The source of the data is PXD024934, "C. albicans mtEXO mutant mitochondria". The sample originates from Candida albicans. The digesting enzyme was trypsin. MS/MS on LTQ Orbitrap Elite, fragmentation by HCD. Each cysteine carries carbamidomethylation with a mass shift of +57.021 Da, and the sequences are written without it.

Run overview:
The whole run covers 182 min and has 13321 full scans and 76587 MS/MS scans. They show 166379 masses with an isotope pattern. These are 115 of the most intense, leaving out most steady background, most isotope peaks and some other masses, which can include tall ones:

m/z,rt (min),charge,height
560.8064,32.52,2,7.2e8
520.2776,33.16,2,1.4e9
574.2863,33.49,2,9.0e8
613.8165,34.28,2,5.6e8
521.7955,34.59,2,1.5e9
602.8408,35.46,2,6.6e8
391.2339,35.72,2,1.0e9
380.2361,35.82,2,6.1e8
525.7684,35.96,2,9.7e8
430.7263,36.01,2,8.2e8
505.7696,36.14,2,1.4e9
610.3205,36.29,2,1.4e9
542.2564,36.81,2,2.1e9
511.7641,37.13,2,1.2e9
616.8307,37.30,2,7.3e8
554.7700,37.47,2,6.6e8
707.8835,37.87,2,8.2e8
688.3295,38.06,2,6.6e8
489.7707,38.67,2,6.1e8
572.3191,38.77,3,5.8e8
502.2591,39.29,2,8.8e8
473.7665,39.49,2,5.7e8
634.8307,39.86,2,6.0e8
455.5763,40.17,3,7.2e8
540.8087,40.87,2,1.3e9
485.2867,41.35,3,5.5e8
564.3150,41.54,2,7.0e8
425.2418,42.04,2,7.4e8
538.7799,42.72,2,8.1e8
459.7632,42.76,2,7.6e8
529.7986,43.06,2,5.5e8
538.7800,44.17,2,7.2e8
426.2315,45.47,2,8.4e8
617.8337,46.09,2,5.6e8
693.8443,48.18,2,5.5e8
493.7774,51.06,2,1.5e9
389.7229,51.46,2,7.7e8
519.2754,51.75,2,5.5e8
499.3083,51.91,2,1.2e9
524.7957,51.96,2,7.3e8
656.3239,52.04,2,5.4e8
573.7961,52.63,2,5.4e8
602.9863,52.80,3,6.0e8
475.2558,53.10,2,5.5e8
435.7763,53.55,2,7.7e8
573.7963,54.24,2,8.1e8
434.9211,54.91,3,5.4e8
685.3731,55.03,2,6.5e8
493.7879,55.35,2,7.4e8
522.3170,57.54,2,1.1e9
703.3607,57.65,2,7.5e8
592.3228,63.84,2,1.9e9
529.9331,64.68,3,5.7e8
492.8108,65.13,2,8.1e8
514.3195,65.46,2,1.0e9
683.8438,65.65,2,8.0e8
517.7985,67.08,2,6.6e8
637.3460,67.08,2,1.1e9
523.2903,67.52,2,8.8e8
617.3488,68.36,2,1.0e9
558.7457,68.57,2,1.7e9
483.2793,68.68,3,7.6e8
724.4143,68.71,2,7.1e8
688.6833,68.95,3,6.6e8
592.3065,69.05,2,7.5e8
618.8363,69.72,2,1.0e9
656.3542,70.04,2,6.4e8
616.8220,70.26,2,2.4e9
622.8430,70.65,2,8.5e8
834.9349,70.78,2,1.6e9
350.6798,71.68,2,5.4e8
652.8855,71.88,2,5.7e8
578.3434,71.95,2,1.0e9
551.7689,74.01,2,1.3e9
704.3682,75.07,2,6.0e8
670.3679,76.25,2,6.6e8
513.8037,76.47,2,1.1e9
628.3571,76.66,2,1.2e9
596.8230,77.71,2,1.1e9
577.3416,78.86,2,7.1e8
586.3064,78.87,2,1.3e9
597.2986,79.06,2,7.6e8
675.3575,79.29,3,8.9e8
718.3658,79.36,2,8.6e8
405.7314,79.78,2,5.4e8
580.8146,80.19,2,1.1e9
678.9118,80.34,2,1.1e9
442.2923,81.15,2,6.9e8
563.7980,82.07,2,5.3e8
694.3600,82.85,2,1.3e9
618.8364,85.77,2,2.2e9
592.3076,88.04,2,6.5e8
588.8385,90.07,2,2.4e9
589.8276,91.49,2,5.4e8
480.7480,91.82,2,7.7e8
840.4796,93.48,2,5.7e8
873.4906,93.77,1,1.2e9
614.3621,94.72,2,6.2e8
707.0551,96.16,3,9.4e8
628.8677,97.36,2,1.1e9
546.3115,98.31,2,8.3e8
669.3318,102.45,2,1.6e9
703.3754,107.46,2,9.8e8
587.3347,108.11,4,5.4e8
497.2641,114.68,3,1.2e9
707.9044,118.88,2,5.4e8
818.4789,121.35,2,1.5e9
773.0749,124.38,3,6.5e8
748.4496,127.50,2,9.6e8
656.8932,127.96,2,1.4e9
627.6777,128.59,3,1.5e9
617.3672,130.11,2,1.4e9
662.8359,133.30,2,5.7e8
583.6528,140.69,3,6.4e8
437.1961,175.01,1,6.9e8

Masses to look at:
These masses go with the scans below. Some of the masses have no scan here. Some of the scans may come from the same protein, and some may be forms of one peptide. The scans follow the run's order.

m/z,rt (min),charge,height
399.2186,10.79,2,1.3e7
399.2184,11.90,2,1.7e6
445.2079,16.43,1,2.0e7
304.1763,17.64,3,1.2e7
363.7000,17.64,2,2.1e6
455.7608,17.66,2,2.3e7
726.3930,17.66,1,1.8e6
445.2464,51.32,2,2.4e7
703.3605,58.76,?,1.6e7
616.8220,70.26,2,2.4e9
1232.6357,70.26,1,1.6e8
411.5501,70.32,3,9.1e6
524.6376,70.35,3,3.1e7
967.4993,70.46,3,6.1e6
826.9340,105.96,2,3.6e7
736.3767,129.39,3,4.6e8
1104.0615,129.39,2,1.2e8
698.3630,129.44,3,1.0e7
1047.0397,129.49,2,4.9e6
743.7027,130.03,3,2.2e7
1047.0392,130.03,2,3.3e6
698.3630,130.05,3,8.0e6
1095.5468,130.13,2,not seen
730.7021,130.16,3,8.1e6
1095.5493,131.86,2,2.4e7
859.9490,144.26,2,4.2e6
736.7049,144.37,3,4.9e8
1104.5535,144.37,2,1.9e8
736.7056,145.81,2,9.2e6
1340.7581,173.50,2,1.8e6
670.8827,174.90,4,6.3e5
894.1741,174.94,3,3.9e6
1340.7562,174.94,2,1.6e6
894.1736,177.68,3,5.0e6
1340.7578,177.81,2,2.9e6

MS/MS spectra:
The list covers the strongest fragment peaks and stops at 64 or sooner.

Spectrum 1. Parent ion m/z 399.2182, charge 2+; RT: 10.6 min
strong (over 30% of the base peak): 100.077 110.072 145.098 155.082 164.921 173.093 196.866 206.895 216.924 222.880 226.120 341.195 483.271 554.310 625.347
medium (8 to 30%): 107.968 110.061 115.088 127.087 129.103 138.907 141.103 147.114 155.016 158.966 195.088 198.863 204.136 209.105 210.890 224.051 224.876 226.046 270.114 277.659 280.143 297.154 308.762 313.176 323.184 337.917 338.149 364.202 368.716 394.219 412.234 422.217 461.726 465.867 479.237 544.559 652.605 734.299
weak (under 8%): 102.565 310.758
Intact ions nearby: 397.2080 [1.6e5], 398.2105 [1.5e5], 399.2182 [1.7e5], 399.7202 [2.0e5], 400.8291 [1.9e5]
Likeliest peptide: ATAAAAHGK (prob. 0.99)
Ion assignments: 145.098 (a2), 173.093 (b2), 625.347 (y7), 554.310 (y6), 155.082 (b2-H2O), 341.195 (y3), 110.072 (immonium H), 483.271 (y5), 226.120 (b3-H2O), 129.103 (y1-H2O), 412.234 (y4), 204.136 (y2), 280.143 (AAH internal), 147.114 (y1), 195.088 (HG internal), 209.105 (AH internal), 313.176 (y7++), 277.659 (y6++), 323.184 (y3-H2O), 297.154 (b4-H2O)

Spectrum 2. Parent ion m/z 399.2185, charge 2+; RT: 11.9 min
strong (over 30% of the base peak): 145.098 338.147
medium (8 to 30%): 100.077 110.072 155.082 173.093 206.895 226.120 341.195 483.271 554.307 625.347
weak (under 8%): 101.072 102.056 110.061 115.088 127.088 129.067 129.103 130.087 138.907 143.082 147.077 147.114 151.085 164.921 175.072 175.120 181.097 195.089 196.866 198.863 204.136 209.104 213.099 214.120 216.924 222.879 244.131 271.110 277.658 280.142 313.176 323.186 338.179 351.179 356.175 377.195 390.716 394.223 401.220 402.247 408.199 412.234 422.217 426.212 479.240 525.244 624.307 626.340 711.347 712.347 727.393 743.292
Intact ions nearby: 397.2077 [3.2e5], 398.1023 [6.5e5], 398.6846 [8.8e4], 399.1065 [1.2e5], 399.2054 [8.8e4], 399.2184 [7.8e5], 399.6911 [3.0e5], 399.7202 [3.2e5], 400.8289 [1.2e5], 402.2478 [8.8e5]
The same precursor as scan 1. Shared peaks include that scan's y2, y3, y4, y5, y6, y6++, y7 and y7++.
Likeliest peptide: ATAAAAHGK (prob. 0.99)
Ion assignments: 145.098 (a2), 554.307 (y6), 155.082 (b2-H2O), 173.093 (b2), 625.347 (y7), 110.072 (immonium H), 341.195 (y3), 226.120 (b3-H2O), 483.271 (y5), 412.234 (y4), 129.103 (y1-H2O), 204.136 (y2), 323.186 (y3-H2O), 115.088 (AA-CO internal), 394.223 (y4-H2O), 244.131 (b3), 143.082 (AA internal), 195.089 (HG internal), 313.176 (y7++), 209.104 (AH internal), 280.142 (AAH internal), 130.087 (y1-NH3), 351.179 (AAAH internal), 214.120 (AAA internal), 277.658 (y6++), 147.114 (y1)

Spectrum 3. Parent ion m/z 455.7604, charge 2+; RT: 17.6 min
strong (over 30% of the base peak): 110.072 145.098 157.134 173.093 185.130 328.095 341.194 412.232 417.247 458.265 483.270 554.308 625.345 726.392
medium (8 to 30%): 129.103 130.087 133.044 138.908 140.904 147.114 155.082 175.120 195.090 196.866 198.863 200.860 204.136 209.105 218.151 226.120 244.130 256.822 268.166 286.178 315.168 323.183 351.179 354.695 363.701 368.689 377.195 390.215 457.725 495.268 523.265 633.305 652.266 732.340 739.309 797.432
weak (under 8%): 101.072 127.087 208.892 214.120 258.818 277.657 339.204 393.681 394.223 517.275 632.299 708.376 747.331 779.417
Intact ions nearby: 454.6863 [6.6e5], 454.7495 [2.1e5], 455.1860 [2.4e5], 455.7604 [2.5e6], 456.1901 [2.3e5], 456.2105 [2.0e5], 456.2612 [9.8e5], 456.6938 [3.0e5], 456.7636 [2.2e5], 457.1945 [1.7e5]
Relative to scan 2, this peptide measures about 113.08 Da heavier. Shared peaks include scan 2's y1, y2, y3, y4, y5, y6, y6++ and y7. Moved by the same mass: scan 2's b2 to 286.178 (b3 here).
Likeliest peptide: LATAAAAHGK (prob. 0.99)
Ion assignments: 157.134 (a2), 554.308 (y6), 185.130 (b2), 726.392 (y8), 341.194 (y3), 110.072 (immonium H), 145.098 (AT-CO internal), 625.345 (y7), 173.093 (AT internal), 483.270 (y5), 412.232 (y4), 797.432 (y9), 204.136 (y2), 129.103 (y1-H2O), 147.114 (y1), 268.166 (b3-H2O), 226.120 (ATA-H2O internal), 390.215 (y9-H2O++), 286.178 (b3), 323.183 (y3-H2O), 155.082 (AT-H2O internal), 130.087 (y1-NH3), 351.179 (AAAH internal), 195.090 (HG internal), 354.695 (y8-H2O++), 209.105 (AH internal), 363.701 (y8++), 244.130 (ATA internal), 315.168 (ATAA internal), 339.204 (b4-H2O), 214.120 (AAA internal), 779.417 (y9-H2O), 277.657 (y6++), 394.223 (y4-H2O), 708.376 (y8-H2O)

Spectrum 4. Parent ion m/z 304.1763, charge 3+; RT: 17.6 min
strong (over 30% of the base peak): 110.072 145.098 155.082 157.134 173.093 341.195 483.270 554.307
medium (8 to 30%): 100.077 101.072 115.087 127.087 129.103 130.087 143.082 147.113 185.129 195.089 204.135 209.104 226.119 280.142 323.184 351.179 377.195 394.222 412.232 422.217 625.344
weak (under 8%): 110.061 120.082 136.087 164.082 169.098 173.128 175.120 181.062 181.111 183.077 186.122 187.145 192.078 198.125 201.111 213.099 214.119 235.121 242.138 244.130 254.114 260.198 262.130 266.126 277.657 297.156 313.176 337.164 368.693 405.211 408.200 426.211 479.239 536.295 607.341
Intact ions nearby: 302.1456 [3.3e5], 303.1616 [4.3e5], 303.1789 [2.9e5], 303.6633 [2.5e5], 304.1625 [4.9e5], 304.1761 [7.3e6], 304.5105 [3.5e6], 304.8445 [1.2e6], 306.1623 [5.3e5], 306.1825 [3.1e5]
Same neutral mass as scan 3, at another charge and at about the same time. The peaks in common include that scan's y1, y2, y3, y4, y5, y6, y6++ and y7.
Likeliest peptide: LATAAAAHGK (prob. 0.99)
Ion assignments: 145.098 (AT-CO internal), 110.072 (immonium H), 554.307 (y6), 173.093 (AT internal), 341.195 (y3), 157.134 (a2), 155.082 (AT-H2O internal), 483.270 (y5), 625.344 (y7), 323.184 (y3-H2O), 412.232 (y4), 204.135 (y2), 185.129 (b2), 115.087 (AA-CO internal), 195.089 (HG internal), 351.179 (AAAH internal), 147.113 (y1), 209.104 (AH internal), 226.119 (ATA-H2O internal), 143.082 (AA internal), 129.103 (y1-H2O), 130.087 (y1-NH3), 280.142 (AAH internal), 394.222 (y4-H2O), 244.130 (ATA internal), 277.657 (y6++), 214.119 (AAA internal), 181.111 (AH-CO internal), 313.176 (y7++), 337.164 (AAHG internal), 266.126 (AHG internal), 242.138 (y5++)

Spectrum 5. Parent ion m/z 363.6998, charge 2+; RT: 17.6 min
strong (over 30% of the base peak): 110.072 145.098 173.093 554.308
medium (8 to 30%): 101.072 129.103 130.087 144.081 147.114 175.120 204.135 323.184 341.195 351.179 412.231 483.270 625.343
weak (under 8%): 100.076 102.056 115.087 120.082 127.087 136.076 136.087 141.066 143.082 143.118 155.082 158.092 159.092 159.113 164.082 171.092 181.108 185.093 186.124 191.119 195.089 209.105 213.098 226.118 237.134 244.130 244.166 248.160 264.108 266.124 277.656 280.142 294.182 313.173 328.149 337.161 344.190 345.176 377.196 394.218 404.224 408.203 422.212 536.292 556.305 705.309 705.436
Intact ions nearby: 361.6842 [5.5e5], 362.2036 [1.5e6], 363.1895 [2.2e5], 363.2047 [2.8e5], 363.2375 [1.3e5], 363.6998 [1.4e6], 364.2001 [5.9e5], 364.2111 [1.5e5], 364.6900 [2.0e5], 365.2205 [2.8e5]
Relative to scan 1, this peptide measures about 71.04 Da lighter. The peaks in common include that scan's y2, y3, y4, y5, y6, y6++, y7 and y7++.
Likeliest peptide: TAAAAHGK (prob. 0.99)
Ion assignments: 145.098 (a2), 554.308 (y6), 173.093 (b2), 110.072 (immonium H), 341.195 (y3), 147.114 (y1), 129.103 (y1-H2O), 323.184 (y3-H2O), 483.270 (y5), 351.179 (AAAH internal), 130.087 (y1-NH3), 625.343 (y7), 412.231 (y4), 204.135 (y2), 115.087 (AA-CO internal), 195.089 (HG internal), 143.082 (AA internal), 209.105 (AH internal), 244.130 (b3), 280.142 (AAH internal), 277.656 (y6++), 337.161 (AAHG internal), 181.108 (AH-CO internal), 226.118 (b3-H2O), 266.124 (AHG internal), 313.173 (y7++), 186.124 (y2-H2O), 155.082 (b2-H2O)

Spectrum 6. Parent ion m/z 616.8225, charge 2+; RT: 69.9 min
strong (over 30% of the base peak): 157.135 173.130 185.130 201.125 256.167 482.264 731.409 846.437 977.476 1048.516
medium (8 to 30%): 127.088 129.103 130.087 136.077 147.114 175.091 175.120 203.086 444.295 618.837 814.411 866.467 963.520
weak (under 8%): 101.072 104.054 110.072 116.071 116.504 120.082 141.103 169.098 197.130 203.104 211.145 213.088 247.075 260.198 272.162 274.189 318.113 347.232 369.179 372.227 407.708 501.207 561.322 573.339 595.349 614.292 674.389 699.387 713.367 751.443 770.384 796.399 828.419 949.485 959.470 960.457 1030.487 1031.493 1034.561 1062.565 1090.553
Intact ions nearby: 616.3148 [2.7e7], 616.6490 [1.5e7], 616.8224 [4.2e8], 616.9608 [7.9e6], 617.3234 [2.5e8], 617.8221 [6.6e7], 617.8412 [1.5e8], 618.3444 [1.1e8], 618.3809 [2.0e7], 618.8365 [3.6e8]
Likeliest peptide: AIAMDGTEGLVR (prob. 0.99)
Ion assignments: 157.135 (a2), 185.130 (b2), 846.437 (y8), 1048.516 (y10), 731.409 (y7), 977.476 (y9), 256.167 (b3), 175.091 (AM-CO internal), 444.295 (y4), 175.120 (y1), 203.086 (AM internal), 573.339 (y5), 104.054 (immonium M), 318.113 (AMD internal), 674.389 (y6), 828.419 (y8-H2O), 247.075 (MD internal), 959.470 (y9-H2O), 274.189 (y2), 960.457 (y9-NH3), 1031.493 (y10-NH3)

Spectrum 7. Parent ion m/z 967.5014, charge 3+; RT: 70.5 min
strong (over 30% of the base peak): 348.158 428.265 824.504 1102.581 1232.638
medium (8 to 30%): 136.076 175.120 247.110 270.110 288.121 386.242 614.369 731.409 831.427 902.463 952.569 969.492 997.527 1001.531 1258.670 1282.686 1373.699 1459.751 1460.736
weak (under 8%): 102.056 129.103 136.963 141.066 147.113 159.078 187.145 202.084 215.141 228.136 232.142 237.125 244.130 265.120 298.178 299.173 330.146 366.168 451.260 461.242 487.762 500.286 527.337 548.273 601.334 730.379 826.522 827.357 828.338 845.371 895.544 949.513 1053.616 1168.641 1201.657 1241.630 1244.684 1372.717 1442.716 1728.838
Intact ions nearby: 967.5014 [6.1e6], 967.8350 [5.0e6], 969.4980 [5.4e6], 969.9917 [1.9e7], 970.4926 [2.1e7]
Likeliest peptide: AIAM(ox)DGTEGLVRGTEVNDTGAPISVPVGR with an M+2 precursor (prob. 0.90)
Ion assignments: 428.265 (y4), 824.504 (y8), 952.569 (y10), 1282.686 (y13), 288.121 (GTE internal), 270.110 (GTE-H2O internal), 175.120 (y1), 614.369 (y6), 1053.616 (y11), 299.173 (y6-NH3++), 1168.641 (y12), 895.544 (y9), 527.337 (y5), 232.142 (y2), 102.056 (immonium E), 298.178 (PIS internal)

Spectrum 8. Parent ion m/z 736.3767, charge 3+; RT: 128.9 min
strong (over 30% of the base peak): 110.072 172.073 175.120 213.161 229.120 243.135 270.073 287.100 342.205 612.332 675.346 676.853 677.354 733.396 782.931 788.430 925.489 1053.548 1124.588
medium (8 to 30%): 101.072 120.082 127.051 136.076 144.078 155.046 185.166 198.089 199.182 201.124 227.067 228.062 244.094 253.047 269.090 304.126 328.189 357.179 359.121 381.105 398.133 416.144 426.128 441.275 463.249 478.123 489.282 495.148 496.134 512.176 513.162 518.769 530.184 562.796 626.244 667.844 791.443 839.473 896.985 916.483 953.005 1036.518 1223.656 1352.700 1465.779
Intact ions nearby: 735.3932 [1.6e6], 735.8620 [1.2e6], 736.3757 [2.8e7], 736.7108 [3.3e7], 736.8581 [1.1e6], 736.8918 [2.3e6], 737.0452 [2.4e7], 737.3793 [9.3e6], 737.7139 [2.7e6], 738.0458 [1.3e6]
Likeliest peptide: NGDQDLVLEVAQHLGENTVR (prob. 0.99)
Ion assignments: 675.346 (y6), 925.489 (y8), 733.396 (y13++), 172.073 (b2), 788.430 (y7), 1124.588 (y10), 782.931 (y14++), 287.100 (b3), 270.073 (b3-NH3), 677.354 (y12++ 13C), 342.205 (VLE internal), 1053.548 (y9), 243.135 (LE internal), 110.072 (immonium H), 676.853 (y12++), 229.120 (DL internal), 175.120 (y1), 612.332 (y11++), 213.161 (LV internal), 144.078 (a2), 101.072 (immonium Q), 1223.656 (y11), 1465.779 (y13), 201.124 (TV internal), 244.094 (DQ internal), 562.796 (y10++), 1352.700 (y12), 463.249 (y8++), 489.282 (y4), 839.473 (y15++), 155.046 (b2-NH3), 359.121 (DQD internal), 185.166 (LV-CO internal), 328.189 (DLV internal), 357.179 (QDL internal), 513.162 (b5-NH3), 896.985 (y16++), 518.769 (y9-NH3++), 512.176 (b5-H2O), 667.844 (y12-H2O++), 530.184 (b5), 1036.518 (y9-NH3), 269.090 (b3-H2O), 441.275 (DLVL internal), 398.133 (b4-NH3), 416.144 (GDQD internal), 626.244 (b6-NH3)

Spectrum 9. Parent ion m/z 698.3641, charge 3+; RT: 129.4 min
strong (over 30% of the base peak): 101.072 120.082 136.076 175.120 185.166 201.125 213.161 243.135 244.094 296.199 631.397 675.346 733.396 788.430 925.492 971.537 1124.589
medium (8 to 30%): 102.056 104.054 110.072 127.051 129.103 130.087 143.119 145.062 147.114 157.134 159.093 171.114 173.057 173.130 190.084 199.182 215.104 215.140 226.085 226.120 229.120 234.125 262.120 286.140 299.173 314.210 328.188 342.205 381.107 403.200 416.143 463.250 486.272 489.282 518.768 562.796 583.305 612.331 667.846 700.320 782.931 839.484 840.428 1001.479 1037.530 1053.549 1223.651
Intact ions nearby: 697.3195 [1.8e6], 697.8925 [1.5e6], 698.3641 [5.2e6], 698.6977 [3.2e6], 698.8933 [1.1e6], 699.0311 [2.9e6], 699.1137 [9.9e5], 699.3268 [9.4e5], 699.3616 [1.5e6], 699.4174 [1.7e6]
Compared with scan 8, this peptide measures about 114.04 Da lighter. The peaks in common include that scan's y8++, y9, y10, y10++, y11, y11++, y13++ and y14++. Shifted by that mass: that scan's b3 to 173.057 (b2 here), b5 to 416.143 (b4 here).
Likeliest peptide: GDQDLVLEVAQHLGENTVR (prob. 0.99)
Ion assignments: 101.072 (immonium Q), 675.346 (y6), 733.396 (y13++), 925.492 (y8), 788.430 (y7), 175.120 (y1), 1124.589 (y10), 110.072 (immonium H), 173.057 (b2), 416.143 (b4), 342.205 (VLE internal), 463.250 (y8++), 782.931 (y14++), 1053.549 (y9), 612.331 (y11++), 562.796 (y10++), 328.188 (DLV internal), 102.056 (immonium E), 489.282 (y4), 145.062 (a2), 299.173 (VAQ internal), 518.768 (y9-NH3++), 667.846 (y12-H2O++), 1223.651 (y11)

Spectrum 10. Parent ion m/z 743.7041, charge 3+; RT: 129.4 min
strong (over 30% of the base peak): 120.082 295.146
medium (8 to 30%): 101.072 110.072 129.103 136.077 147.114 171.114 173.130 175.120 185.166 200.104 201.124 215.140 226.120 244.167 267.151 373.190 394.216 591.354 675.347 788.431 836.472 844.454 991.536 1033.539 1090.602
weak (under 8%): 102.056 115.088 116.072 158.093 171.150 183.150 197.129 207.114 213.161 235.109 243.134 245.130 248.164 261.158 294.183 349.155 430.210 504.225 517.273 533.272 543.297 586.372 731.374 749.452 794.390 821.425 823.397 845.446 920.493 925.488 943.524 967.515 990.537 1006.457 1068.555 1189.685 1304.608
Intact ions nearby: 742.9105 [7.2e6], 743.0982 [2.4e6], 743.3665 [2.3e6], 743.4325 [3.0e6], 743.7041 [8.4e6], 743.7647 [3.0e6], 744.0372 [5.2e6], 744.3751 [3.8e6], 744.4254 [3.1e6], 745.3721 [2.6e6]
Likeliest peptide: NGDQDLVLEVAQHLGENTVR + a sodium ion in place of a proton (+21.982 Da) (site open) (prob. 0.40)
Ion assignments: 110.072 (immonium H), 675.347 (y6), 175.120 (y1), 101.072 (immonium Q), 788.431 (y7), 1006.457 (b9), 102.056 (immonium E), 925.488 (y8), 1304.608 (b12), 158.093 (y1-NH3)

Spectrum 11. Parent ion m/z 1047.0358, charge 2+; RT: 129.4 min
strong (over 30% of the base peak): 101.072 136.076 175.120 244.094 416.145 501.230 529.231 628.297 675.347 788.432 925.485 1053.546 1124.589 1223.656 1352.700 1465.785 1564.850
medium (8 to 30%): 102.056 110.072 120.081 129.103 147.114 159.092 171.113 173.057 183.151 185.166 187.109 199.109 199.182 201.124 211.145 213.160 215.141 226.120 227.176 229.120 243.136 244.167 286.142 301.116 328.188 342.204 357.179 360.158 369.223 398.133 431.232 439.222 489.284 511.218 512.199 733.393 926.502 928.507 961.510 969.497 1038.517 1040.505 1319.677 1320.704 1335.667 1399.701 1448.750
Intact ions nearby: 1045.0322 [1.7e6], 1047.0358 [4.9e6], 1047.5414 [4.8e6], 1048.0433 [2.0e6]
Same neutral mass as scan 9, at another charge and at about the same time. Shared peaks include that scan's y4, y6, y7, y8, y9, y10, y11 and y13++.
Likeliest peptide: GDQDLVLEVAQHLGENTVR (prob. 0.99)
Ion assignments: 1465.785 (y13), 1124.589 (y10), 1352.700 (y12), 1223.656 (y11), 416.145 (b4), 925.485 (y8), 529.231 (b5), 675.347 (y6), 788.432 (y7), 244.094 (DQ internal), 175.120 (y1), 628.297 (b6), 101.072 (immonium Q), 1053.546 (y9), 1564.850 (y14), 501.230 (a5), 110.072 (immonium H), 489.284 (y4), 733.393 (y13++), 243.136 (LE internal), 213.160 (LV internal), 201.124 (TV internal), 342.204 (VLE internal), 301.116 (b3), 229.120 (DL internal), 173.057 (b2), 185.166 (LV-CO internal), 511.218 (b5-H2O), 328.188 (DLV internal), 215.141 (LE-CO internal), 357.179 (QDL internal), 171.113 (VA internal), 1448.750 (y13-NH3), 1335.667 (y12-NH3), 512.199 (b5-NH3), 969.497 (b9), 398.133 (b4-H2O), 102.056 (immonium E)

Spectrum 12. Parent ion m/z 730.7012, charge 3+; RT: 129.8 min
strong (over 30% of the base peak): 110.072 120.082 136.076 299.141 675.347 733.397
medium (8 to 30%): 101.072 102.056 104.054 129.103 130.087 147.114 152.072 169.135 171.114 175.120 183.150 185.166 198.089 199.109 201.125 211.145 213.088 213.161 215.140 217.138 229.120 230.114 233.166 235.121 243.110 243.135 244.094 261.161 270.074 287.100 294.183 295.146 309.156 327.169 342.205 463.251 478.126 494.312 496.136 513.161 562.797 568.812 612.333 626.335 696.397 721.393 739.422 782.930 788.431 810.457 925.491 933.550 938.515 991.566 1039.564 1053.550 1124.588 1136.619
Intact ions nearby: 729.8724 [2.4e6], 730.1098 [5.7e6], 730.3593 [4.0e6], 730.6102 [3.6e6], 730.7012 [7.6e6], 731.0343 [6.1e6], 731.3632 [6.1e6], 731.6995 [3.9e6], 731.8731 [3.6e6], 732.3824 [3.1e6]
Compared with scan 8, this peptide measures about 17.03 Da lighter. Recurring here: that scan's y8, y8++, y9, y10, y10++, y11++, y13++ and y14++. Moved by the same mass: that scan's b3 to 270.074, b5 to 513.161.
Likeliest peptide: N(-nh3)GDQDLVLEVAQHLGENTVR (prob. 0.55) or NGDQ(-nh3)DLVLEVAQHLGENTVR (prob. 0.10)
Ion assignments, taking the likeliest candidate: 110.072 (immonium H), 733.397 (y13++), 675.347 (y6), 925.491 (y8), 101.072 (immonium Q), 788.431 (y7), 270.074 (b3), 175.120 (y1), 782.930 (y14++), 1124.588 (y10), 612.333 (y11++), 463.251 (y8++), 342.205 (VLE internal), 1053.550 (y9), 513.161 (b5), 562.797 (y10++), 102.056 (immonium E), 496.136 (b5-NH3)

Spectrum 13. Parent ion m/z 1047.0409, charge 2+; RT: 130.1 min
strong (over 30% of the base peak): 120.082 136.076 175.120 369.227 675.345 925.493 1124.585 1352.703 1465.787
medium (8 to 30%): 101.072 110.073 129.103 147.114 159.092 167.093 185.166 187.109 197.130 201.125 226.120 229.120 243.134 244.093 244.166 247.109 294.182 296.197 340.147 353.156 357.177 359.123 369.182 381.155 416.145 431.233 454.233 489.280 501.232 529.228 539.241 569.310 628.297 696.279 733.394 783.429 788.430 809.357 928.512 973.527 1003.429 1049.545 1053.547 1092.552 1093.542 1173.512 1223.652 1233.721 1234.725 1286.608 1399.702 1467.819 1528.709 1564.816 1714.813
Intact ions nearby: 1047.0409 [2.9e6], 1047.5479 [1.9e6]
Same neutral mass as scan 9, in a different charge state. The peaks in common include that scan's y4, y6, y7, y8, y9, y10, y11 and y13++.
Likeliest peptide: GDQDLVLEVAQHLGENTVR (prob. 0.99)
Ion assignments: 1465.787 (y13), 1124.585 (y10), 1352.703 (y12), 925.493 (y8), 175.120 (y1), 675.345 (y6), 416.145 (b4), 1223.652 (y11), 110.073 (immonium H), 529.228 (b5), 788.430 (y7), 101.072 (immonium Q), 628.297 (b6), 1053.547 (y9), 501.232 (a5), 733.394 (y13++), 489.280 (y4), 359.123 (DQD internal), 357.177 (QDL internal)

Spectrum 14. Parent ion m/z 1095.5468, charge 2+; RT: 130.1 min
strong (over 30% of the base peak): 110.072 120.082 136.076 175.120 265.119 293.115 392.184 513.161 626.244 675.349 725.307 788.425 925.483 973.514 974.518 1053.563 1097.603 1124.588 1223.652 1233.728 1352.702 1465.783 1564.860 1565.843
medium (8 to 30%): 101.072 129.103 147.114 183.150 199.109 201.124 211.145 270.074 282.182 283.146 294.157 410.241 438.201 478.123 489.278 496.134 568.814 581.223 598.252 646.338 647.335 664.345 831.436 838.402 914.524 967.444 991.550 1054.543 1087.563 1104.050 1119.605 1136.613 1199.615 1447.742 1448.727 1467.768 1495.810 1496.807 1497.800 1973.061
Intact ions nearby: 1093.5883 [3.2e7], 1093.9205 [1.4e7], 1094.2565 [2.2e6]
Relative to scan 8, the neutral mass is about 17.03 Da lighter. Shared peaks include that scan's y6, y7, y8, y9, y10, y11, y12 and y13. Moved by the same mass: scan 8's b3 to 270.074, b5 to 513.161.
Likeliest peptide: N(-nh3)GDQDLVLEVAQHLGENTVR (prob. 0.70)
Ion assignments: 1465.783 (y13), 1124.588 (y10), 626.244 (b6), 513.161 (b5), 1223.652 (y11), 1352.702 (y12), 675.349 (y6), 925.483 (y8), 175.120 (y1), 725.307 (b7), 1053.563 (y9), 110.072 (immonium H), 1564.860 (y14), 788.425 (y7), 598.252 (a6), 489.278 (y4), 496.134 (b5-NH3), 101.072 (immonium Q), 967.444 (b9), 201.124 (TV internal), 270.074 (b3), 838.402 (b8)

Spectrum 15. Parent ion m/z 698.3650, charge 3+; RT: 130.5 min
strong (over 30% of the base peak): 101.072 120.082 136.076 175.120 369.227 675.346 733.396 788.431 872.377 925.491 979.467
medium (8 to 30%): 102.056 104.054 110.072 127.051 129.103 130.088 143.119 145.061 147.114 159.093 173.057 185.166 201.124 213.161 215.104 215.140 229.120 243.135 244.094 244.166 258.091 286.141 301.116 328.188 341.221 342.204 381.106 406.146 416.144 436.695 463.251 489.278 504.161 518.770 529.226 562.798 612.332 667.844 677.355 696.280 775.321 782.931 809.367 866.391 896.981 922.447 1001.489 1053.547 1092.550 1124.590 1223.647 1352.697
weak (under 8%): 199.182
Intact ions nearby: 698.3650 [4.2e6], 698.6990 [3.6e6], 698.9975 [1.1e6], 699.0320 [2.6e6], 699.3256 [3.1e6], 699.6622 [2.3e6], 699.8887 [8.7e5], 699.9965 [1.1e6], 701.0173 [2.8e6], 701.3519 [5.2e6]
The same precursor as scan 9. Recurring here: that scan's y8++, y9, y10, y10++, y11, y11++, y13++ and y14++.
Likeliest peptide: GDQDLVLEVAQHLGENTVR (prob. 0.99)
Ion assignments: 675.346 (y6), 101.072 (immonium Q), 733.396 (y13++), 788.431 (y7), 925.491 (y8), 175.120 (y1), 173.057 (b2), 1124.590 (y10), 110.072 (immonium H), 782.931 (y14++), 342.204 (VLE internal), 416.144 (b4), 612.332 (y11++), 1053.547 (y9), 463.251 (y8++), 562.798 (y10++), 1223.647 (y11), 529.226 (b5), 301.116 (b3), 328.188 (DLV internal), 1352.697 (y12), 102.056 (immonium E), 145.061 (a2), 489.278 (y4), 896.981 (y16++), 667.844 (y12-H2O++), 518.770 (y9-NH3++)

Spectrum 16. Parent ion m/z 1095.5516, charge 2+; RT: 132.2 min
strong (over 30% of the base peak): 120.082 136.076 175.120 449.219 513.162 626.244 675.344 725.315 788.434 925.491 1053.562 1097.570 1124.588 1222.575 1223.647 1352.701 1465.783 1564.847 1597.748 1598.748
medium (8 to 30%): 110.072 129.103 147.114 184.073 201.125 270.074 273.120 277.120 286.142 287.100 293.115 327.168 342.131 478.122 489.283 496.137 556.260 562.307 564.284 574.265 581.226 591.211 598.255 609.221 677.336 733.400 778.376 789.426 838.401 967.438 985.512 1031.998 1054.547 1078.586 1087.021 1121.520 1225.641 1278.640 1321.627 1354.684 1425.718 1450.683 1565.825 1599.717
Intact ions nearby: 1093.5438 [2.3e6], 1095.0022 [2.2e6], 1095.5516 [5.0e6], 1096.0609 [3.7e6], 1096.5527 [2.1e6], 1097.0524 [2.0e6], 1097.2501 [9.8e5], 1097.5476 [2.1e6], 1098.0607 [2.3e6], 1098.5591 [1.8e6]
Compared with scan 8, this peptide measures about 17.02 Da lighter. Shared peaks include that scan's y7, y8, y9, y10, y11, y12, y13 and y13++. Moved by the same mass: that scan's b3 to 270.074, b5 to 513.162.
Likeliest peptide: N(-nh3)GDQDLVLEVAQHLGENTVR (prob. 0.55) or NGDQ(-nh3)DLVLEVAQHLGENTVR (prob. 0.15)
Ion assignments, taking the likeliest candidate: 1465.783 (y13), 1124.588 (y10), 513.162 (b5), 626.244 (b6), 675.344 (y6), 1223.647 (y11), 1352.701 (y12), 925.491 (y8), 725.315 (b7), 788.434 (y7), 1564.847 (y14), 1053.562 (y9), 175.120 (y1), 496.137 (b5-NH3), 609.221 (b6-NH3), 489.283 (y4), 838.401 (b8), 733.400 (y13++), 201.125 (TV internal), 270.074 (b3), 778.376 (b15-NH3++), 598.255 (a6), 110.072 (immonium H), 967.438 (b9), 1087.021 (precursor-NH3++)

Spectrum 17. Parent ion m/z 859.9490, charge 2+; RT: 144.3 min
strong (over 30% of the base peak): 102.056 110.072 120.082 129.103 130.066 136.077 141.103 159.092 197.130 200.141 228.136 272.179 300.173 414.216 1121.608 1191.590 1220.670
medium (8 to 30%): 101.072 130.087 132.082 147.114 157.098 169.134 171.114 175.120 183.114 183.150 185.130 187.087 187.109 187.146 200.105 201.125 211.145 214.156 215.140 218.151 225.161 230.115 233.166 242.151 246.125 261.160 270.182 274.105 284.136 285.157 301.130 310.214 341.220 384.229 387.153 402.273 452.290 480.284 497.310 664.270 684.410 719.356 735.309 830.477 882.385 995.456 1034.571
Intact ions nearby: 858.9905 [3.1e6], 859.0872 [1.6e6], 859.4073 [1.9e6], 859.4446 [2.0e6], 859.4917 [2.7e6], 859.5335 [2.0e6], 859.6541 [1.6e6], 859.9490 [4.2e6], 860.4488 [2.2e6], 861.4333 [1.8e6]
Likeliest peptide: none found
A peptide near this m/z would explain some peaks: LWNLPVIFACENNK, charge 2, m/z 859.45; its peaks: 147.114 (y1), 300.173 (b2), 414.216 (b3), 664.270 (y5), 735.309 (y6), 995.456 (y8), 1191.590 (y10)

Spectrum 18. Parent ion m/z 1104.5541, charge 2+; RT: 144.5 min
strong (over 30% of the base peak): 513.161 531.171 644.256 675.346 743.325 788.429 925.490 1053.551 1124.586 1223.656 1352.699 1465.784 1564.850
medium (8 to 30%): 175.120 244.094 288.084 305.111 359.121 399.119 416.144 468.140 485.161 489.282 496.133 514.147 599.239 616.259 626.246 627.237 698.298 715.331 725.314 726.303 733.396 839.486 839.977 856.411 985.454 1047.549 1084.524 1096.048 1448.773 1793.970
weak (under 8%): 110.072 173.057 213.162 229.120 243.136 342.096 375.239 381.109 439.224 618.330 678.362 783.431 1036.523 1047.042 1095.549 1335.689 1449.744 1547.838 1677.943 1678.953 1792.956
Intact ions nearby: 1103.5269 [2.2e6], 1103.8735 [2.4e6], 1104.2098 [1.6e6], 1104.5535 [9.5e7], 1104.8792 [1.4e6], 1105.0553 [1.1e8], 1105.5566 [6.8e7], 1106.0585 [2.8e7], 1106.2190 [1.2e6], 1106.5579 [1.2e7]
Relative to scan 8, the neutral mass is about 0.99 Da heavier. Shared peaks include that scan's y7, y8, y9, y10, y11, y12, y13 and y13++. Shifted by that mass: that scan's b2 to 173.057, b3 to 288.084, b5 to 531.171.
Likeliest peptide: N(deam)GDQDLVLEVAQHLGENTVR (prob. 0.99)
Ion assignments: 1465.784 (y13), 1124.586 (y10), 1352.699 (y12), 925.490 (y8), 675.346 (y6), 1223.656 (y11), 644.256 (b6), 531.171 (b5), 1564.850 (y14), 743.325 (b7), 1053.551 (y9), 788.429 (y7), 513.161 (b5-H2O), 175.120 (y1), 416.144 (b4), 288.084 (b3), 514.147 (b5-NH3), 489.282 (y4), 626.246 (b6-H2O), 616.259 (a6), 856.411 (b8), 1096.048 (precursor-NH3++), 985.454 (b9), 244.094 (DQ internal), 725.314 (b7-H2O), 359.121 (DQD internal), 715.331 (a7), 1047.549 (y19++ 13C), 726.303 (b7-NH3), 733.396 (y13++), 1793.970 (y16 13C), 1084.524 (b10), 399.119 (b4-NH3), 1678.953 (y15 13C), 1036.523 (y9-NH3), 1792.956 (y16), 213.162 (LV internal), 1677.943 (y15), 1547.838 (y14-NH3), 375.239 (y3), 1047.042 (y19++), 243.136 (LE internal), 1095.549 (precursor-H2O++), 110.072 (immonium H), 229.120 (DL internal), 173.057 (b2), 618.330 (y5)

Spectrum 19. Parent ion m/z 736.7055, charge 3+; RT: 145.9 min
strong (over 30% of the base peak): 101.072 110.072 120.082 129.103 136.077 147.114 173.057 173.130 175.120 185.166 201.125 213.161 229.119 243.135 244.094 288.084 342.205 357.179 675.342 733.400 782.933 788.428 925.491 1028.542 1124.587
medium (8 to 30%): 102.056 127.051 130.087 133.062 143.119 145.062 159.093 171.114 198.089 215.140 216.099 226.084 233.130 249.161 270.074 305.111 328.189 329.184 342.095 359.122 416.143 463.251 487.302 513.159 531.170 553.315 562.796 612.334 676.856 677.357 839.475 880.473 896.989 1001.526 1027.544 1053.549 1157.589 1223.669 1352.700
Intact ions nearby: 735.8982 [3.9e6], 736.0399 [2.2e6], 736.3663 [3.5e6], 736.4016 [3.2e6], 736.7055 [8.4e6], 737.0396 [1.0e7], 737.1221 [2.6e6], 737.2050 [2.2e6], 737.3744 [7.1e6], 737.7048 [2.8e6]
Same neutral mass as scan 18, at another charge. Recurring here: that scan's y6, y7, y8, y9, y10, y11, y12 and y13++.
Likeliest peptide: N(deam)GDQDLVLEVAQHLGENTVR (prob. 0.99)
Ion assignments: 733.400 (y13++), 675.342 (y6), 925.491 (y8), 788.428 (y7), 175.120 (y1), 101.072 (immonium Q), 110.072 (immonium H), 1124.587 (y10), 173.057 (b2), 782.933 (y14++), 288.084 (b3), 357.179 (QDL internal), 342.205 (VLE internal), 1053.549 (y9), 612.334 (y11++), 677.357 (y12++ 13C), 102.056 (immonium E), 463.251 (y8++), 676.856 (y12++), 896.989 (y16++), 531.170 (b5), 562.796 (y10++), 1223.669 (y11), 270.074 (b3-H2O), 145.062 (a2), 359.122 (DQD internal), 328.189 (DLV internal), 839.475 (y15++), 416.143 (b4), 513.159 (b5-H2O), 1352.700 (y12)

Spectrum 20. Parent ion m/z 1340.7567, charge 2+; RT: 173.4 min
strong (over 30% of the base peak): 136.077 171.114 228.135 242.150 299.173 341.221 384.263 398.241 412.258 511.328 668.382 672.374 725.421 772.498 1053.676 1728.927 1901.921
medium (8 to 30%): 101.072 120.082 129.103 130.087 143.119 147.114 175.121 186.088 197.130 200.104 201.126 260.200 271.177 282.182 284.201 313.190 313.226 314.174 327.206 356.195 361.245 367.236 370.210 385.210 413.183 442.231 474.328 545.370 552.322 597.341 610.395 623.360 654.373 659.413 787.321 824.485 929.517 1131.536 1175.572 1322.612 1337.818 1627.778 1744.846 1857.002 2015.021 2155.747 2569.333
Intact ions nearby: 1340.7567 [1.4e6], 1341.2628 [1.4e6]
Likeliest peptide: AVIGAVVDVQFDEGNLPAILNALTLK (prob. 0.99)
Ion assignments: 412.258 (b5), 511.328 (b6), 1053.676 (y10), 299.173 (LNA internal), 171.114 (b2), 228.135 (VQ internal), 384.263 (a5), 725.421 (b8), 772.498 (y7), 341.221 (b4), 1728.927 (y16), 242.150 (IGA internal), 120.082 (immonium F), 442.231 (VDVQ internal), 129.103 (y1-H2O), 361.245 (y3), 313.226 (a4), 1857.002 (y17), 659.413 (y6), 1337.818 (y13), 143.119 (a2), 545.370 (y5), 282.182 (LPA internal), 147.114 (y1), 824.485 (b9), 130.087 (y1-NH3), 260.200 (y2), 186.088 (NA internal), 385.210 (AVVD internal), 474.328 (y4), 610.395 (b7), 101.072 (immonium Q), 314.174 (VVD internal), 284.201 (b3), 327.206 (GAVV internal)

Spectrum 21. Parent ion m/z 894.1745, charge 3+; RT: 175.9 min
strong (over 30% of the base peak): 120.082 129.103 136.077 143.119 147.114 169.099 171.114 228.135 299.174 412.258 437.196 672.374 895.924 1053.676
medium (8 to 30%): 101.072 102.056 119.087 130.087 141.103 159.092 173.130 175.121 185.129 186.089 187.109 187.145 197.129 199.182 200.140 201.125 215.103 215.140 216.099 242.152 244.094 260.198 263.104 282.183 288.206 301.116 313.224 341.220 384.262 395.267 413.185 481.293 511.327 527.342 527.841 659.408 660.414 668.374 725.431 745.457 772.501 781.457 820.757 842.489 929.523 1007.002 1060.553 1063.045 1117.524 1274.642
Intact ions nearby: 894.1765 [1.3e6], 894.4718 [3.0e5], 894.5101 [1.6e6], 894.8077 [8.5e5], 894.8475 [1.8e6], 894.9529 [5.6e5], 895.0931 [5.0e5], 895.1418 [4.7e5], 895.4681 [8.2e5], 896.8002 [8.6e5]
The same neutral mass as scan 20, at another charge, but 3 min later. Recurring here: that scan's b5, b6, b8, y1, y2, y6, y7 and y10.
Likeliest peptide: AVIGAVVDVQFDEGNLPAILNALTLK (prob. 0.90)
Ion assignments: 1053.676 (y10), 120.082 (immonium F), 171.114 (b2), 147.114 (y1), 299.174 (LNA internal), 129.103 (y1-H2O), 412.258 (b5), 143.119 (a2), 228.135 (GAV internal), 101.072 (immonium Q), 511.327 (b6), 242.152 (IGA internal), 772.501 (y7), 341.220 (b4), 301.116 (EGN internal), 130.087 (y1-NH3), 260.198 (y2), 282.183 (LPA internal), 395.267 (LPAI internal), 660.414 (y13-H2O++), 384.262 (a5), 102.056 (immonium E), 527.342 (y10++), 659.408 (y6), 725.431 (b8), 313.224 (a4)

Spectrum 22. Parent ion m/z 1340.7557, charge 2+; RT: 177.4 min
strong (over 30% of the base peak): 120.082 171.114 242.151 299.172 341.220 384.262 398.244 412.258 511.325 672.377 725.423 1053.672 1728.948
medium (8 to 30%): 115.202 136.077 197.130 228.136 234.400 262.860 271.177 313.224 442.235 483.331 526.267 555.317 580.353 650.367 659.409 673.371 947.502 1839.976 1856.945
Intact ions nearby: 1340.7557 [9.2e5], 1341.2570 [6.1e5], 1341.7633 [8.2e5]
The same precursor as scan 20, but 4 min later. Shared peaks include that scan's b2, b4, b5, b6, b8, y6, y10 and y16.
Likeliest peptide: AVIGAVVDVQFDEGNLPAILNALTLK (prob. 0.90)
Ion assignments: 1053.672 (y10), 299.172 (LNA internal), 412.258 (b5), 511.325 (b6), 341.220 (b4), 242.151 (IGA internal), 725.423 (b8), 171.114 (b2), 120.082 (immonium F), 1728.948 (y16), 384.262 (a5), 228.136 (VQ internal), 483.331 (a6), 659.409 (y6), 442.235 (VDVQ internal), 313.224 (a4)

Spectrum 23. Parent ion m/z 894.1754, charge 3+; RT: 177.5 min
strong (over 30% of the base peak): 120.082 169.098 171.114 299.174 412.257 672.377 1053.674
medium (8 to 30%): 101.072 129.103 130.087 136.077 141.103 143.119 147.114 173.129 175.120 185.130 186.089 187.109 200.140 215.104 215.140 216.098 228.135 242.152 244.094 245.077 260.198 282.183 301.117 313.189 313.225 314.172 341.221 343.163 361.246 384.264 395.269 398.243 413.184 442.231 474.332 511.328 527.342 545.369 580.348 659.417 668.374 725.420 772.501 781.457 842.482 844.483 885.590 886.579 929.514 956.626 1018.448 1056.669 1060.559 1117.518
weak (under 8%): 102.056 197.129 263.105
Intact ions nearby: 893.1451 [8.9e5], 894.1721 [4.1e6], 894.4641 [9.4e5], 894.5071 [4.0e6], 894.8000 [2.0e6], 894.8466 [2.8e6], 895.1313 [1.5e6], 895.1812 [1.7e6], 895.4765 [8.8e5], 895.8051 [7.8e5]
The same precursor as scan 21, but 2 min later. Shared peaks include that scan's b6, b8, y1, y2, y6, y7, y10 and y10++.
Likeliest peptide: AVIGAVVDVQFDEGNLPAILNALTLK (prob. 0.99)
Ion assignments: 1053.674 (y10), 120.082 (immonium F), 412.257 (b5), 171.114 (b2), 169.098 (PA internal), 299.174 (LNA internal), 143.119 (a2), 772.501 (y7), 228.135 (VQ internal), 511.328 (b6), 147.114 (y1), 527.342 (y10++), 129.103 (y1-H2O), 141.103 (PA-CO internal), 341.221 (b4), 242.152 (IGA internal), 282.183 (LPA internal), 101.072 (immonium Q), 725.420 (b8), 301.117 (EGN internal), 130.087 (y1-NH3), 260.198 (y2), 885.590 (y8), 659.417 (y6), 343.163 (DVQ internal), 245.077 (DE internal), 956.626 (y9), 187.109 (VD-CO internal), 384.264 (a5), 361.246 (y3), 580.348 (PAILNA internal), 215.104 (VD internal), 395.269 (LPAI internal), 314.172 (VVD internal), 215.140 (LT internal), 442.231 (VDVQ internal), 200.140 (VQ-CO internal), 185.130 (AI internal), 474.332 (y4), 313.225 (a4), 545.369 (y5), 186.089 (NA internal), 102.056 (immonium E), 197.129 (LT-H2O internal), 263.105 (FD internal)

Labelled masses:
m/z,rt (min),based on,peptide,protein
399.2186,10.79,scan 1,ATAAAAHGK,ATP2
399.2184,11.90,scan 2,ATAAAAHGK,ATP2
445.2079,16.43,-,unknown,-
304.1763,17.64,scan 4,LATAAAAHGK,ATP2
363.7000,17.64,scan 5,TAAAAHGK,ATP2
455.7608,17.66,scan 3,LATAAAAHGK,ATP2
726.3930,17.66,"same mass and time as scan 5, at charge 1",TAAAAHGK,ATP2
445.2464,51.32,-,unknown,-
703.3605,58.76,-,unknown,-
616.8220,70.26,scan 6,AIAMDGTEGLVR,ATP2
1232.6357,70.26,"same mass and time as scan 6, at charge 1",AIAMDGTEGLVR,ATP2
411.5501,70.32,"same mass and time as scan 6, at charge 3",AIAMDGTEGLVR,ATP2
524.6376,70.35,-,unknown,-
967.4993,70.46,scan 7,AIAM(ox)DGTEGLVRGTEVNDTGAPISVPVGR with an M+2 precursor,ATP2
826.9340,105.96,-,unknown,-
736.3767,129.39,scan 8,NGDQDLVLEVAQHLGENTVR,ATP2
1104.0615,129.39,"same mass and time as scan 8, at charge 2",NGDQDLVLEVAQHLGENTVR,ATP2
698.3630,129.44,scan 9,GDQDLVLEVAQHLGENTVR,ATP2
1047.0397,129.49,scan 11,GDQDLVLEVAQHLGENTVR,ATP2
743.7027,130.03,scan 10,"NGDQDLVLEVAQHLGENTVR, carrying a sodium ion in place of a proton (+21.982 Da) at an undetermined site (only a guess)","ATP2, if the peptide is right"
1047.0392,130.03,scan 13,GDQDLVLEVAQHLGENTVR,ATP2
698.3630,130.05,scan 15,GDQDLVLEVAQHLGENTVR,ATP2
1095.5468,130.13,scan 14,N(-nh3)GDQDLVLEVAQHLGENTVR (uncertain),"ATP2, if the peptide is right"
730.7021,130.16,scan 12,N(-nh3)GDQDLVLEVAQHLGENTVR (uncertain),"ATP2, if the peptide is right"
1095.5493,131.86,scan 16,N(-nh3)GDQDLVLEVAQHLGENTVR (uncertain),"ATP2, if the peptide is right"
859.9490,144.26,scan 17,unknown,-
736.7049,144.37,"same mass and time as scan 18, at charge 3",N(deam)GDQDLVLEVAQHLGENTVR,ATP2
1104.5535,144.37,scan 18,N(deam)GDQDLVLEVAQHLGENTVR,ATP2
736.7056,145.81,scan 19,N(deam)GDQDLVLEVAQHLGENTVR,ATP2
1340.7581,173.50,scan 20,AVIGAVVDVQFDEGNLPAILNALTLK,ATP2
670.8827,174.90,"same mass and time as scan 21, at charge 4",AVIGAVVDVQFDEGNLPAILNALTLK,ATP2
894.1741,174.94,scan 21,AVIGAVVDVQFDEGNLPAILNALTLK,ATP2
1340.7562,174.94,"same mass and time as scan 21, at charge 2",AVIGAVVDVQFDEGNLPAILNALTLK,ATP2
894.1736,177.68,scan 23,AVIGAVVDVQFDEGNLPAILNALTLK,ATP2
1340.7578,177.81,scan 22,AVIGAVVDVQFDEGNLPAILNALTLK,ATP2

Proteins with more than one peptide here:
- Scans 1, 2, 3, 4, 5, 6, 7, 8, 9, 11, 13, 15, 18, 19, 20, 21, 22 and 23: 8 peptides of ATP synthase subunit beta (ATP2, A0A1D8PKZ9). These scans cover residues 29-38 and 41-115 of its 504 residues. Scans 10, 12, 14 and 16 may belong here too.